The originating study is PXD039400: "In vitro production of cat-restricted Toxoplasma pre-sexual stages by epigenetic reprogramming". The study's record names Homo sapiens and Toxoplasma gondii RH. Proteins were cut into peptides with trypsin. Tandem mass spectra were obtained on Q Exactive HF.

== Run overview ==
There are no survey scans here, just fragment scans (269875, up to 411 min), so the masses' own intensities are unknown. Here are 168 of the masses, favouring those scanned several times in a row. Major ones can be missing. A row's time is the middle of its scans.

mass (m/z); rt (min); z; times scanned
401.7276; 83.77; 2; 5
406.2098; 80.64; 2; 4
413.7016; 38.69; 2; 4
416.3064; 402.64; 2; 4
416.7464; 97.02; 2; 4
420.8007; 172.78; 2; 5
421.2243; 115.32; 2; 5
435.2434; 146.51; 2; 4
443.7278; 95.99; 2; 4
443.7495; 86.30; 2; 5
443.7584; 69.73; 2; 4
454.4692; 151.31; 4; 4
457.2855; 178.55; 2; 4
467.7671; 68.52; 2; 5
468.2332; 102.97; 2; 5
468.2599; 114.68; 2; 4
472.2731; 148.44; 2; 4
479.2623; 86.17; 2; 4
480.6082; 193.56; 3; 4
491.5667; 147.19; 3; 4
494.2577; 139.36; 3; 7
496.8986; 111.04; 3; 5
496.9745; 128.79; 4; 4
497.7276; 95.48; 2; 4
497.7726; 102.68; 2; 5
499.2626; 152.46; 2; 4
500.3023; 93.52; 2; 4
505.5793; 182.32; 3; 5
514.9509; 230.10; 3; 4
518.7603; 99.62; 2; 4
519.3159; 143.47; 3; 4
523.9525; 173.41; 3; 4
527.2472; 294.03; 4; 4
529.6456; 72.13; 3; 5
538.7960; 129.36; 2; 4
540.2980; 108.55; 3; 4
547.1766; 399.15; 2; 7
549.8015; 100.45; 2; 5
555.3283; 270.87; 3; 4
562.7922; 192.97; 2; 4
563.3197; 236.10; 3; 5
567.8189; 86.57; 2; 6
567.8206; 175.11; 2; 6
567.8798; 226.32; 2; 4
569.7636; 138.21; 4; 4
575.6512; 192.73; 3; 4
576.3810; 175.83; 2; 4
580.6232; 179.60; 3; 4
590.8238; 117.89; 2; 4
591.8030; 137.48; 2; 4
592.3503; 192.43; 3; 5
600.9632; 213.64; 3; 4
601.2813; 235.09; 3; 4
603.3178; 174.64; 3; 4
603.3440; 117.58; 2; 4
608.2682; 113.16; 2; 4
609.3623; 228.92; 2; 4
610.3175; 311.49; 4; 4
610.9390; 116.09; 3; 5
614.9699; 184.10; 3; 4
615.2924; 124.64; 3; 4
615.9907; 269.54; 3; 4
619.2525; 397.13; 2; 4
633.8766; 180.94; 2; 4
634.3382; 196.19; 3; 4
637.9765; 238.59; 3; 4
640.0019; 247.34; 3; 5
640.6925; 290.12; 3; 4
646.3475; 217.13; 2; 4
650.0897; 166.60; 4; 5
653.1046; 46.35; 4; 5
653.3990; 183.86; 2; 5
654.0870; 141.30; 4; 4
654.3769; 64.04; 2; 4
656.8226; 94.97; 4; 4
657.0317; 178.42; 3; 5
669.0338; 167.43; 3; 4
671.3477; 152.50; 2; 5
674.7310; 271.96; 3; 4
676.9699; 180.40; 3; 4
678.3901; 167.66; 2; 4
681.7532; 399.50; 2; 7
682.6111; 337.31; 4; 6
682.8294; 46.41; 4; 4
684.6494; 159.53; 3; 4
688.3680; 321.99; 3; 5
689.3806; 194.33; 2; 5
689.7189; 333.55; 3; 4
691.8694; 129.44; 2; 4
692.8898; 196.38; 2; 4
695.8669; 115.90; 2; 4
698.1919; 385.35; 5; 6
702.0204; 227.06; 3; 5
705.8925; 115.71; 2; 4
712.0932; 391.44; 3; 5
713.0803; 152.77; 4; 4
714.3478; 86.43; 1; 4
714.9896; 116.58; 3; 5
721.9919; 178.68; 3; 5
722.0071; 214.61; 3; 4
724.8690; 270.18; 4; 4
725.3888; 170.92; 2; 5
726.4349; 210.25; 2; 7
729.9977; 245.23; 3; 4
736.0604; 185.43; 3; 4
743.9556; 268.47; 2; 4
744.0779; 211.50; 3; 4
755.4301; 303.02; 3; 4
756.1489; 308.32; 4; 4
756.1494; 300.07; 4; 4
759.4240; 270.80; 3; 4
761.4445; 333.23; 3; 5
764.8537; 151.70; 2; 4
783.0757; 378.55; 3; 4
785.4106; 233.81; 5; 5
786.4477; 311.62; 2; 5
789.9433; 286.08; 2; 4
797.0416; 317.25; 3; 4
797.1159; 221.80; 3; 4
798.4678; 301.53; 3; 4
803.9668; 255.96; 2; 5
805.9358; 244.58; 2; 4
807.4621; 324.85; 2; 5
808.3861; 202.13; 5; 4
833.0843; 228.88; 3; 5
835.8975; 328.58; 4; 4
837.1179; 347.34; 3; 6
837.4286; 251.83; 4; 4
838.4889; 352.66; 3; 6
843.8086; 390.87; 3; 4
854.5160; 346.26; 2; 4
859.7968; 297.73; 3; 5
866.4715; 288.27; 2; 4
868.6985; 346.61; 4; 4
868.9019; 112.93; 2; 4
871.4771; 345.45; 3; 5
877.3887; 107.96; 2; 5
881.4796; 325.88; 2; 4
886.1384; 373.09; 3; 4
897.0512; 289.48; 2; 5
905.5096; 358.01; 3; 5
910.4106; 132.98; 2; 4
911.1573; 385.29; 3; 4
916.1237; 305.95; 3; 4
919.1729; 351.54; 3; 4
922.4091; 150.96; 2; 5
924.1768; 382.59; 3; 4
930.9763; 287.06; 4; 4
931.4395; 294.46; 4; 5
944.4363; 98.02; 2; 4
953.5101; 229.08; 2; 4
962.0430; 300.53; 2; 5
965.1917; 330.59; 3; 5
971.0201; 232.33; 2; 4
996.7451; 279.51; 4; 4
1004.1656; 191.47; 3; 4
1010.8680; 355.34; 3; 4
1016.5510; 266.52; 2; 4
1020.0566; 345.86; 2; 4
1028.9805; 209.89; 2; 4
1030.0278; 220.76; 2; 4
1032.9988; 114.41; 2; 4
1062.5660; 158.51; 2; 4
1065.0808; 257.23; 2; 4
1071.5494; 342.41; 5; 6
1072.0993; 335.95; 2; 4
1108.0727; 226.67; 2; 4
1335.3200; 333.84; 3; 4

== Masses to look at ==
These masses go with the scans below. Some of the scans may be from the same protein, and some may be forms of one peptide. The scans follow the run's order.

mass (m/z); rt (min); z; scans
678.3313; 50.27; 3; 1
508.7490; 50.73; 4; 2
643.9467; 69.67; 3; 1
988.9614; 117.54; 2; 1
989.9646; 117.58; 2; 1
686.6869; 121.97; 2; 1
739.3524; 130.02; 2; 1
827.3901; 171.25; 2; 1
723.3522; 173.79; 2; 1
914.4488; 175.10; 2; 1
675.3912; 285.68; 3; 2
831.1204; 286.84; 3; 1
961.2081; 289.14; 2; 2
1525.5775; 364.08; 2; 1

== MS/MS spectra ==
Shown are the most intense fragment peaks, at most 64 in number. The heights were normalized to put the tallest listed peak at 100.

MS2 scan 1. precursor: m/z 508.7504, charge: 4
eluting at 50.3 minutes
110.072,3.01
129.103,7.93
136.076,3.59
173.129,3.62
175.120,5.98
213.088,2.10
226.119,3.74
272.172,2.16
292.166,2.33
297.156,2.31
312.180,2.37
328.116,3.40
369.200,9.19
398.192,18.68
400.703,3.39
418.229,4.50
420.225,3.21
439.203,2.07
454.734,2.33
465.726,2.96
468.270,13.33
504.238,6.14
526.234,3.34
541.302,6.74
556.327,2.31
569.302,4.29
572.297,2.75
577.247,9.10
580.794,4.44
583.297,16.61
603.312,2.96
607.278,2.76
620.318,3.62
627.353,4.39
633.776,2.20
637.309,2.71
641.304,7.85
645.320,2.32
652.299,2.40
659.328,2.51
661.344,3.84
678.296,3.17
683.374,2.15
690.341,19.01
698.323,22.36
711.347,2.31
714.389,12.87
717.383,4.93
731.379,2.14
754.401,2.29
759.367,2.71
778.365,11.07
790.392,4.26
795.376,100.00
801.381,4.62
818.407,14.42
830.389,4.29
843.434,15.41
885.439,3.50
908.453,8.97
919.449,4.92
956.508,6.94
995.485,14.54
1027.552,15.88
Peak labels:
y1: 175.120
y2: 312.180
y3: 369.200
y4: 468.270
y5: 583.297
y6: 698.323
y7: 795.376
y7 2+: 398.192
y8: 908.453
y8 2+: 454.734
y9: 995.485
b2: 292.166
b14-NH3 2+: 659.328
internal-PD: 213.088
internal-PAG: 226.119
internal-PDD: 328.116
Imm-H: 110.072
Imm-Y: 136.076
Candidate: YKPAGGSSSTTSLPDDVGHR
Assignment confidence: confident
Lower-ranked matches: -
Protein: Uncharacterized protein (TGRH88_083040, A0A7J6K6T0, Toxoplasma gondii)

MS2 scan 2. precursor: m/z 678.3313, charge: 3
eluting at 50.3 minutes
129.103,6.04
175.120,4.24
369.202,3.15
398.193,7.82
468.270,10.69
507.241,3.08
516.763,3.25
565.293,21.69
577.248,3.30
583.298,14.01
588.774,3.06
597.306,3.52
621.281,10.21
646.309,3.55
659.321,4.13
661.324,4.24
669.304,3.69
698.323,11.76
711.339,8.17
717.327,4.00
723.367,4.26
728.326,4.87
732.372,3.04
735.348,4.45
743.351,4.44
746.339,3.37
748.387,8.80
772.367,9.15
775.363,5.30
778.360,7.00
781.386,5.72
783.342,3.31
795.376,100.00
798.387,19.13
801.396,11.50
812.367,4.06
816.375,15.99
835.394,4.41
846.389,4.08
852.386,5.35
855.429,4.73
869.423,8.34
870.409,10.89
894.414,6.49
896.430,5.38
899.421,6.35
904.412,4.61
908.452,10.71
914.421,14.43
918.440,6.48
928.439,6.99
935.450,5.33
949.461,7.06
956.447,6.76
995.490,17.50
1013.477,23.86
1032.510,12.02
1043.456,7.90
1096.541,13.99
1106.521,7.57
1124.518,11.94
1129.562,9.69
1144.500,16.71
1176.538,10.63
Peak labels:
y1: 175.120
y3: 369.202
y4: 468.270
y5: 583.298
y6: 698.323
y7: 795.376
y7 2+: 398.193
y8: 908.452
y9: 995.490
y10: 1096.541
b7: 661.324
b9: 835.394
b12: 1124.518
y5-H2O: 565.293
y7-NH3: 778.360
b10-H2O: 918.440
b12-H2O: 1106.521
b14-NH3 2+: 659.321
b18-NH3 2+: 852.386
Candidate: YKPAGGSSSTTSLPDDVGHR as its M+1 isotope
Assignment confidence: confident
Lower-ranked matches: -
Protein: Uncharacterized protein (TGRH88_083040, A0A7J6K6T0, Toxoplasma gondii)

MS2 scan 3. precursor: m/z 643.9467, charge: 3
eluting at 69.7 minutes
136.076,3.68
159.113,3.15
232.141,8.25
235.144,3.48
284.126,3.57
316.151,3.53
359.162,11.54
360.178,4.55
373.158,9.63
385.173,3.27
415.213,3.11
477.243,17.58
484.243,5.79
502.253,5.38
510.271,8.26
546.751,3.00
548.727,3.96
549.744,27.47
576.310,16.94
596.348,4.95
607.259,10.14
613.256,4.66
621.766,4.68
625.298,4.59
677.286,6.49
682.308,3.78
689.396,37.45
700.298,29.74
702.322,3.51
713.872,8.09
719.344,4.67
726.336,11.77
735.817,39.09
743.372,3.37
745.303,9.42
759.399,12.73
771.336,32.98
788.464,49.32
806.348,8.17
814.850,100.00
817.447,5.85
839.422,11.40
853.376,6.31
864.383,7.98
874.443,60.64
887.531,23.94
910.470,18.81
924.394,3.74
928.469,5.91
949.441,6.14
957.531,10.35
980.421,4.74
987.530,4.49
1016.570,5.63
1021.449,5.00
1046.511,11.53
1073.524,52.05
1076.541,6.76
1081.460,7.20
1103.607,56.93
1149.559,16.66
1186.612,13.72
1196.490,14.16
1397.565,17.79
Peak labels:
y2: 232.141
y6: 719.344
y6 2+: 360.178
y9 2+: 549.744
y10 2+: 607.259
y11 2+: 700.298
y12 2+: 735.817
y13 2+: 771.336
y14 2+: 814.850
y15 2+: 864.383
y6-NH3: 702.322
y9-NH3: 1081.460
y10-NH3: 1196.490
b3-H2O: 284.126
Imm-Y: 136.076
Candidate: DSVSAAWDTYDTDRDGR
Assignment confidence: confident
Lower-ranked matches: -
Protein: Reticulocalbin-3 (RCN3, Q96D15, Homo sapiens)
Apparently also in the isolation window: HEM[+15.9949]PPHIYAITDTAYR (3+, m/z 644.31): y4 510.271, y5 625.298, y7 839.422, y8 910.470, y9 1073.524, y10 1186.612

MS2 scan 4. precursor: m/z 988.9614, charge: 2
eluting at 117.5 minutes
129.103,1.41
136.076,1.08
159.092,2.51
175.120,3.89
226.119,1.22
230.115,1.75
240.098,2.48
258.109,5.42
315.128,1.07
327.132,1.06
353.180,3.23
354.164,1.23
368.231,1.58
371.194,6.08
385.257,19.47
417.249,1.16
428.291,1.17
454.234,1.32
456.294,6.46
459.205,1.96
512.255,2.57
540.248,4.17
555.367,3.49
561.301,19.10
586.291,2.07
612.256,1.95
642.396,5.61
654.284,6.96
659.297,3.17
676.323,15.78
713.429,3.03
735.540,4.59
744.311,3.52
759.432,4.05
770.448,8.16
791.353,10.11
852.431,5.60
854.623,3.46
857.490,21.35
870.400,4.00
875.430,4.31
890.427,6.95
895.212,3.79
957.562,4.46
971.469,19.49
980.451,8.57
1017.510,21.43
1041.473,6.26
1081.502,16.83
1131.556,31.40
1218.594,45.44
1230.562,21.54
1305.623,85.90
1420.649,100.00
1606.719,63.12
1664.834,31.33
Peak labels:
y1: 175.120
y3: 385.257
y5: 555.367
y6: 642.396
y7: 713.429
y8: 770.448
y9: 857.490
y10: 1017.510
y11: 1131.556
y12: 1218.594
y13: 1305.623
y14: 1420.649
y15: 1606.719
b2: 258.109
b3: 371.194
y3-NH3: 368.231
b2-H2O: 240.098
b3-H2O: 353.180
b3-NH3: 354.164
b4-NH3: 540.248
b5-H2O: 654.284
a2: 230.115
p-NH3 2+: 980.451
Imm-W: 159.092
Candidate: QELWDSSNC[+57.0215]SGASGIPLR
Assignment confidence: confident
Lower-ranked matches: -
Protein: Putative transmembrane protein (BN1205_101810, B9PJG2, Toxoplasma gondii)

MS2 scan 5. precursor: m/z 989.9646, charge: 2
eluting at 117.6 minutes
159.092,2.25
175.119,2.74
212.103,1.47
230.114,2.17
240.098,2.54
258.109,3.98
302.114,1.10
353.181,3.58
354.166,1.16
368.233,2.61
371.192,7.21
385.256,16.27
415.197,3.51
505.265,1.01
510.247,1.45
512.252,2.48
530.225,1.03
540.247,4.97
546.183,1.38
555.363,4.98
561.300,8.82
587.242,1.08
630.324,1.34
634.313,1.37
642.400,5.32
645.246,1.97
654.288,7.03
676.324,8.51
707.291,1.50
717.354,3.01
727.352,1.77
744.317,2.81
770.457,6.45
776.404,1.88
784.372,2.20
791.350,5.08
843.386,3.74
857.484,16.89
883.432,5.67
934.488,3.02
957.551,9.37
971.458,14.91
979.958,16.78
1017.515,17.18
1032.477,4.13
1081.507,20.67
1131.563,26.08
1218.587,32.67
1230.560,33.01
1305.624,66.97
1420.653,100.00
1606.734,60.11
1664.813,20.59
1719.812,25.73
Peak labels:
y1: 175.119
y3: 385.256
y5: 555.363
y6: 642.400
y8: 770.457
y9: 857.484
y10: 1017.515
y11: 1131.563
y12: 1218.587
y13: 1305.624
y14: 1420.653
y15: 1606.734
y16: 1719.812
b2: 258.109
b3: 371.192
y3-NH3: 368.233
b2-H2O: 240.098
b3-H2O: 353.181
b3-NH3: 354.166
b4-NH3: 540.247
b5-H2O: 654.288
a2: 230.114
p-H2O 2+: 979.958
internal-WD: 302.114
internal-LWD: 415.197
Imm-W: 159.092
Candidate: QELWDSSNC[+57.0215]SGASGIPLR as its M+2 isotope
Assignment confidence: confident
Lower-ranked matches: -
Protein: Putative transmembrane protein (BN1205_101810, B9PJG2, Toxoplasma gondii)

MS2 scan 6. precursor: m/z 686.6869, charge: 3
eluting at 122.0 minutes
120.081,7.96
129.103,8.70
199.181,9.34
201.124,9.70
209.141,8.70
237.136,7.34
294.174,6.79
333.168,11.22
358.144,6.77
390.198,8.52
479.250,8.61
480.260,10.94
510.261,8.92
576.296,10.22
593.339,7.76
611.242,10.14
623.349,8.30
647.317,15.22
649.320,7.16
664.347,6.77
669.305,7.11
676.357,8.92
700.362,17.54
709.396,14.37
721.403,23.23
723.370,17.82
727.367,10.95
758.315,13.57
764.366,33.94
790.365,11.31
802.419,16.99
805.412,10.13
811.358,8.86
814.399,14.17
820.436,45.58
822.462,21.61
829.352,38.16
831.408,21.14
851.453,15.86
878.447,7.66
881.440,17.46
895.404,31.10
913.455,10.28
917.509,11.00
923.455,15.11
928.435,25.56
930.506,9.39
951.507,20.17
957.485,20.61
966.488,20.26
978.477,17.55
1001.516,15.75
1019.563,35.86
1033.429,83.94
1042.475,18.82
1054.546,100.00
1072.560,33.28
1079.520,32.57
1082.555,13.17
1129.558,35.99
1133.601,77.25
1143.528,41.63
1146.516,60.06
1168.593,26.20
Peak labels:
y5: 664.347
y7: 820.436
y8: 957.485
y8 2+: 479.250
y9: 1054.546
y10: 1168.593
y11 2+: 649.320
y13 2+: 727.367
y15 2+: 814.399
y17 2+: 923.455
y5-NH3: 647.317
y7-H2O: 802.419
Imm-F: 120.081
Candidate: LVAFSSGVENPHGVW[+31.9898]AVTR
Assignment confidence: likely
Lower-ranked matches: -
Protein: Prolyl 3-hydroxylase 3 (P3H3, Q8IVL6, Homo sapiens), if the peptide is right

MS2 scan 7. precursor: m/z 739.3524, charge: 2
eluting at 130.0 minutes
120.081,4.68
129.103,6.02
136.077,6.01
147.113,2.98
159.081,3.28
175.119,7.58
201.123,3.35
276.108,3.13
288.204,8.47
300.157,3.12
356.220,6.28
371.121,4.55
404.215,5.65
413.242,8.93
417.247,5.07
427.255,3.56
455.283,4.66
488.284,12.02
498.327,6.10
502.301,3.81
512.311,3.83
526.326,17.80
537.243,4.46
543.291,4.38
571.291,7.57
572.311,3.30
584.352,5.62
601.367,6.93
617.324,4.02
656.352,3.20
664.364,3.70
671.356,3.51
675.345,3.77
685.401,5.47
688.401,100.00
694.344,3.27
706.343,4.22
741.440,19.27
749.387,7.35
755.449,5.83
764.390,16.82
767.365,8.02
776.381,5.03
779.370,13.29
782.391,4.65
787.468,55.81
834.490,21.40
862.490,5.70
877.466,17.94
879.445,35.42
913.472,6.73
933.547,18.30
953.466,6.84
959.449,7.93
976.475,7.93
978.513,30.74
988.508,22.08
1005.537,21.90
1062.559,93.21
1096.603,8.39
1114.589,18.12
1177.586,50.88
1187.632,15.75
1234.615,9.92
Peak labels:
y1: 175.119
y2: 288.204
y3: 417.247
y4: 488.284
y5: 601.367
y6: 688.401
y7: 787.468
y8: 1005.537
y9: 1062.559
y10: 1177.586
y11: 1234.615
y8-NH3: 988.508
internal-SL: 201.123
internal-LAEL: 427.255
Candidate: AGDGDGW[+31.9898]VSLAELR
Assignment confidence: probable
Lower-ranked matches: -
Protein: Reticulocalbin-3 (RCN3, Q96D15, Homo sapiens)

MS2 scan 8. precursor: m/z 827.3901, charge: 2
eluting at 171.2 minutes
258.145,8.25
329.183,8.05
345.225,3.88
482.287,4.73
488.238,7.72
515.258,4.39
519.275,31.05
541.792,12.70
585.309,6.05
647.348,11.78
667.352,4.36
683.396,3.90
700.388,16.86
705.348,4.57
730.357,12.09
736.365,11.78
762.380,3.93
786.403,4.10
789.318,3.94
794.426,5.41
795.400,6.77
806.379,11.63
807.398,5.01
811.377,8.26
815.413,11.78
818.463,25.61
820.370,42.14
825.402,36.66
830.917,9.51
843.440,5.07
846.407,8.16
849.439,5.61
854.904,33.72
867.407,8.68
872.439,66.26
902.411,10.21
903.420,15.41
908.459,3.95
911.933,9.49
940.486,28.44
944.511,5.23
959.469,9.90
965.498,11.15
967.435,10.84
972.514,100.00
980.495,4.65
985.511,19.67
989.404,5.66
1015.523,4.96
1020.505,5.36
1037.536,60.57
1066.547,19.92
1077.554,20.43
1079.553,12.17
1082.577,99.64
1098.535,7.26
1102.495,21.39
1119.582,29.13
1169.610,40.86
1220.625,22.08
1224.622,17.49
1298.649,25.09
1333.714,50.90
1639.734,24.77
Peak labels:
y7: 647.348
y8: 762.380
y10: 972.514
y11: 1119.582
y12: 1220.625
Candidate: SC[+57.0215]WTFPLDAGVSSAR
Assignment confidence: probable
Lower-ranked matches: -
Protein: ER membrane protein complex subunit 4 (BN1205_075440, B6KBD0, Toxoplasma gondii)

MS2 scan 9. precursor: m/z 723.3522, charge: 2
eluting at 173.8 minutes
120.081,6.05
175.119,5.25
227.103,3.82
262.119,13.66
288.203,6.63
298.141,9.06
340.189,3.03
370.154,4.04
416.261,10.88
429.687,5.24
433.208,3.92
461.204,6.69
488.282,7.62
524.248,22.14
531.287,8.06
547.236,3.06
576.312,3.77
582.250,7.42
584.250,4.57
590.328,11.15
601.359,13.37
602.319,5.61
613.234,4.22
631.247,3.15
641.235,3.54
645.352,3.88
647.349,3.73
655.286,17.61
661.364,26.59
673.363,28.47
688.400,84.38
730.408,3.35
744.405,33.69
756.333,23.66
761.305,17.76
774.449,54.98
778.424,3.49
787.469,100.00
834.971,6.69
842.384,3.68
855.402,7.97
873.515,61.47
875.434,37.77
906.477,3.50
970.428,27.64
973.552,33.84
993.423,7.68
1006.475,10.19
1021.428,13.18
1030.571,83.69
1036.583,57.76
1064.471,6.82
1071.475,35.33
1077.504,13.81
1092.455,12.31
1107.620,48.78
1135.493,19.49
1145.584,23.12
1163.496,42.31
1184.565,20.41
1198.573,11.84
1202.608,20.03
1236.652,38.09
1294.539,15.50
Compared with scan 7, the neutral mass is about 32.00 Da lighter. Shared peaks include that scan's y1, y2, y4, y6 and y7. Moved by the same mass: that scan's y8 to 973.552, y9 to 1030.571, y10 to 1145.584, y11 to 1202.608.
Peak labels:
y1: 175.119
y2: 288.203
y4: 488.282
y6: 688.400
y7: 787.469
y8: 973.552
y9: 1030.571
y10: 1145.584
y11: 1202.608
b7-H2O: 641.235
Candidate: AGDGDGWVSLAELR
Assignment confidence: probable
Lower-ranked matches: -
Protein: Reticulocalbin-3 (RCN3, Q96D15, Homo sapiens)
Apparently also in the isolation window: ADRDESSPYAAMMAAADVAAR (3+, m/z 723.66): y4 416.261, y5 531.287, y7 673.363, y8 744.405, b7 761.305, y10 1006.475, b9 1021.428, b10 1092.455, b11 1163.496, b12 1294.539

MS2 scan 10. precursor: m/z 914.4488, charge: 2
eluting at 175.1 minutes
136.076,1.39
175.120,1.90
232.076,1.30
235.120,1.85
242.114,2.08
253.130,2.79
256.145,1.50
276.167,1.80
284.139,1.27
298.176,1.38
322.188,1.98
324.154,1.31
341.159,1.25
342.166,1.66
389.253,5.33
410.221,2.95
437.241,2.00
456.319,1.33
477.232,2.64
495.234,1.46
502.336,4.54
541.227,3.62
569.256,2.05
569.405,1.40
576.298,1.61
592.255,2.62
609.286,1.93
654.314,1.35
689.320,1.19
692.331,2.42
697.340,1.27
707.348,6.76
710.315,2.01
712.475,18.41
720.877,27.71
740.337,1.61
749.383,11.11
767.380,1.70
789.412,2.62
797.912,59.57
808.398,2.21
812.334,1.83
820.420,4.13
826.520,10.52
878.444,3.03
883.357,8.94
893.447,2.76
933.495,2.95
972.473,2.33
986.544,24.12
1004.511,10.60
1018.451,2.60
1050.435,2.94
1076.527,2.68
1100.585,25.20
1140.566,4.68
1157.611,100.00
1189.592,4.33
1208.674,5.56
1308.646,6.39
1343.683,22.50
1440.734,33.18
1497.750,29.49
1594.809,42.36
Peak labels:
y1: 175.120
y2: 276.167
y3: 389.253
y4: 502.336
y6: 712.475
y7: 826.520
y8: 986.544
y9: 1100.585
y10: 1157.611
y11: 1343.683
y12: 1440.734
y12 2+: 720.877
y13: 1497.750
y13 2+: 749.383
y14: 1594.809
y14 2+: 797.912
b2: 232.076
y10-NH3: 1140.566
y14-NH3 2+: 789.412
internal-PW-CO: 256.145
internal-PW: 284.139
internal-GPW: 341.159
internal-PGPWG: 495.234
Candidate: AC[+57.0215]PGPWGNC[+57.0215]NPLLLTR as its M+2 isotope
Assignment confidence: confident
Lower-ranked matches: -
Protein: Putative transmembrane protein (BN1205_101810, B9PJG2, Toxoplasma gondii)

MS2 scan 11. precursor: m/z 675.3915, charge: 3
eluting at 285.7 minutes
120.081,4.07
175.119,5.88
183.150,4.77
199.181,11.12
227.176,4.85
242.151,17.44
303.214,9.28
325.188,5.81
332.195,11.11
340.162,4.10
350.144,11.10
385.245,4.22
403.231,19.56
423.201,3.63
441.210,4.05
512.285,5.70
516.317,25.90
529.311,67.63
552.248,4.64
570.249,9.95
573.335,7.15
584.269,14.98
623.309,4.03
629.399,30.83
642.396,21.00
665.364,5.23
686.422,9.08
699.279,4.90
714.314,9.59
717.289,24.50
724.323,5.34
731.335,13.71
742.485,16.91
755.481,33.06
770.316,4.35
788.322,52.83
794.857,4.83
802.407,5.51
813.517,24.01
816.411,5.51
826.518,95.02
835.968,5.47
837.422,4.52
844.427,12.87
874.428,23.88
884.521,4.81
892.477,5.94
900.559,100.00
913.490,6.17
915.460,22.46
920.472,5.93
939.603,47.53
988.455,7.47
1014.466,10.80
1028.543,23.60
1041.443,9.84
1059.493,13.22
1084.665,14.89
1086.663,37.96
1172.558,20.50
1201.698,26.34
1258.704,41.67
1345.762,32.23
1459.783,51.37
Peak labels:
y1: 175.119
y2: 303.214
y4: 529.311
y5: 642.396
y6: 755.481
y7: 826.518
y8: 939.603
y9: 1086.663
y10: 1201.698
y11: 1258.704
y12: 1345.762
y13: 1459.783
b3: 242.151
y4-NH3: 512.285
internal-PLN: 325.188
internal-PLNSGD: 584.269
Imm-F: 120.081
Candidate: AGLLPLNSGDFIALIPEKR
Assignment confidence: confident
Lower-ranked matches: -
Protein: ER membrane protein complex subunit 4 (BN1205_075440, B6KBD0, Toxoplasma gondii)
Apparently also in the isolation window: LLPGGGATEM[+15.9949]AISALLLANAK (3+, m/z 676.38): b2 227.176, y3 332.195, y4 403.231, y5 516.317, y6 629.399, y7 742.485, y8 813.517, y9 900.559

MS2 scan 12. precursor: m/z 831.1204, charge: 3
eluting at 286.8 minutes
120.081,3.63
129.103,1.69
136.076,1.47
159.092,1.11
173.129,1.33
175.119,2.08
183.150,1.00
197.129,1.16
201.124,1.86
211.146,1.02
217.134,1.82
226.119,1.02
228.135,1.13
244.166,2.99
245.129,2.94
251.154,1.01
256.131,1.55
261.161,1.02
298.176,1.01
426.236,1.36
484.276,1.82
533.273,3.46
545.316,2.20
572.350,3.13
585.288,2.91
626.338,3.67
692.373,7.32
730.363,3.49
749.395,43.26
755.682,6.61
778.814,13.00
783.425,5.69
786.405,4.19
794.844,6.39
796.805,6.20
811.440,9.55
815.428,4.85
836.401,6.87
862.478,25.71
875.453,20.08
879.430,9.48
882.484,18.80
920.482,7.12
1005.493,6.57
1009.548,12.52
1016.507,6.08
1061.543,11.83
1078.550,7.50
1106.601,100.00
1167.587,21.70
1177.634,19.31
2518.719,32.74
Peak labels:
y7: 749.395
y8: 862.478
y9: 1009.548
y10: 1106.601
y22 2+: 1177.634
b15 2+: 815.428
y1-H2O: 129.103
Imm-F: 120.081
Imm-Y: 136.076
Candidate: HDALKTYASLATLPFLSTVVTDK
Assignment confidence: possible
Lower-ranked matches: -
Protein: Complex I assembly factor TMEM126B, mitochondrial (TMEM126B, Q8IUX1, Homo sapiens), if the peptide is right

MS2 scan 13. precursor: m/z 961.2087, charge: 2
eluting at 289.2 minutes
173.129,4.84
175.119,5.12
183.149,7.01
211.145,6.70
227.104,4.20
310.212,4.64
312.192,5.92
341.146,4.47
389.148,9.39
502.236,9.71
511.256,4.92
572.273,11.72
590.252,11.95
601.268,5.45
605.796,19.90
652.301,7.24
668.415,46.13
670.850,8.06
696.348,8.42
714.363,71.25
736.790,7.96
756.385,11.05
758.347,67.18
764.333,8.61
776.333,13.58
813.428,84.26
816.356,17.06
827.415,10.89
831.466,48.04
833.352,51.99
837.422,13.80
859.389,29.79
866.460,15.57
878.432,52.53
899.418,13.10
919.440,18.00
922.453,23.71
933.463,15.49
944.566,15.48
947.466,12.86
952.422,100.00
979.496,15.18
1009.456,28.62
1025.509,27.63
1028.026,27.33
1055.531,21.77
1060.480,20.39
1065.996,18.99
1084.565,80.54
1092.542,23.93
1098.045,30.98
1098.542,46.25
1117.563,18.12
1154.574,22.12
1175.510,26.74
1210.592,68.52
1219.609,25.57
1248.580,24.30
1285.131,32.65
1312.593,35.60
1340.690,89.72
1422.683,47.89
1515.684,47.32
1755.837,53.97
Peak labels: none
Candidate: not identified

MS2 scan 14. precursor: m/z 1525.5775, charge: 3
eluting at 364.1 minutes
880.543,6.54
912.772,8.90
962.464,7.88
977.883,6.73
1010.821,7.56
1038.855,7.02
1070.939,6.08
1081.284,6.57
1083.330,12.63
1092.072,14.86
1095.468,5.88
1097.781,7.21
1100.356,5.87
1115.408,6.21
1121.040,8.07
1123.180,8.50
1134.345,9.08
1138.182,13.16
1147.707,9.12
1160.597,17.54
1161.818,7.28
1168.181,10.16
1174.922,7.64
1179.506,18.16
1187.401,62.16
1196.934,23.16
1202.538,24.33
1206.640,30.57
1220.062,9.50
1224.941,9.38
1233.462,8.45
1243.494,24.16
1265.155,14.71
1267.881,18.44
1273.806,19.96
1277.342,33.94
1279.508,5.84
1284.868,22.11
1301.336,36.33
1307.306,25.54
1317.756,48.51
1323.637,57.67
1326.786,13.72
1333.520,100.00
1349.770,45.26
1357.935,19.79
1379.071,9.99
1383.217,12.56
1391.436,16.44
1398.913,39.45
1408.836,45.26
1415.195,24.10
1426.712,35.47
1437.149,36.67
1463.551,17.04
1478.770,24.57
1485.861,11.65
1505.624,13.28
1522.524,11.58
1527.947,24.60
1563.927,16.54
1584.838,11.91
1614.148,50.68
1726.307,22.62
Peak labels: none
Candidate: unknown

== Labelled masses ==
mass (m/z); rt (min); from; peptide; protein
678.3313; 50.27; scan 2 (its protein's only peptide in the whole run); YKPAGGSSSTTSLPDDVGHR as its M+1 isotope; Uncharacterized protein (A0A7J6K6T0) (rests on one peptide)
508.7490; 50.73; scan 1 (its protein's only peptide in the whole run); YKPAGGSSSTTSLPDDVGHR; Uncharacterized protein (A0A7J6K6T0) (rests on one peptide)
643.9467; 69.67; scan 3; DSVSAAWDTYDTDRDGR; RCN3
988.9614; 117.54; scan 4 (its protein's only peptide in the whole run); QELWDSSNC[+57.0215]SGASGIPLR; Putative transmembrane protein (B9PJG2) (rests on one peptide)
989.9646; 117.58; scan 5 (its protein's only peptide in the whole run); QELWDSSNC[+57.0215]SGASGIPLR as its M+2 isotope; Putative transmembrane protein (B9PJG2) (rests on one peptide)
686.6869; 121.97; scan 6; LVAFSSGVENPHGVW[+31.9898]AVTR (uncertain); P3H3, if the peptide is right
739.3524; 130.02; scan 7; AGDGDGW[+31.9898]VSLAELR; RCN3
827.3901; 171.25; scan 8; SC[+57.0215]WTFPLDAGVSSAR; ER membrane protein complex subunit 4 (B6KBD0)
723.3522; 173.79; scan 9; AGDGDGWVSLAELR; RCN3
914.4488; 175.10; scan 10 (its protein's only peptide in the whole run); AC[+57.0215]PGPWGNC[+57.0215]NPLLLTR as its M+2 isotope; Putative transmembrane protein (B9PJG2) (rests on one peptide)
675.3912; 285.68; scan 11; AGLLPLNSGDFIALIPEKR; ER membrane protein complex subunit 4 (B6KBD0)
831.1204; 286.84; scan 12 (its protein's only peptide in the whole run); HDALKTYASLATLPFLSTVVTDK (uncertain); TMEM126B, if the peptide is right (rests on one peptide)
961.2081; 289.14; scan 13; unlabelled; -
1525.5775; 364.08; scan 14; unlabelled; -

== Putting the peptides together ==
- Scans 3, 7 and 9: 2 peptides of Reticulocalbin-3 (RCN3, Q96D15, Homo sapiens). These scans cover residues 90-103 and 116-132 of its 328 residues.
- Scans 4, 5 and 10: 2 peptides of Putative transmembrane protein (BN1205_101810, B9PJG2, Toxoplasma gondii). These scans cover residues 71-86 and 93-110 of its 144 residues.
- Scans 8 and 11: 2 peptides of ER membrane protein complex subunit 4 (BN1205_075440, B6KBD0, Toxoplasma gondii). These scans cover residues 14-28 and 202-220 of its 229 residues.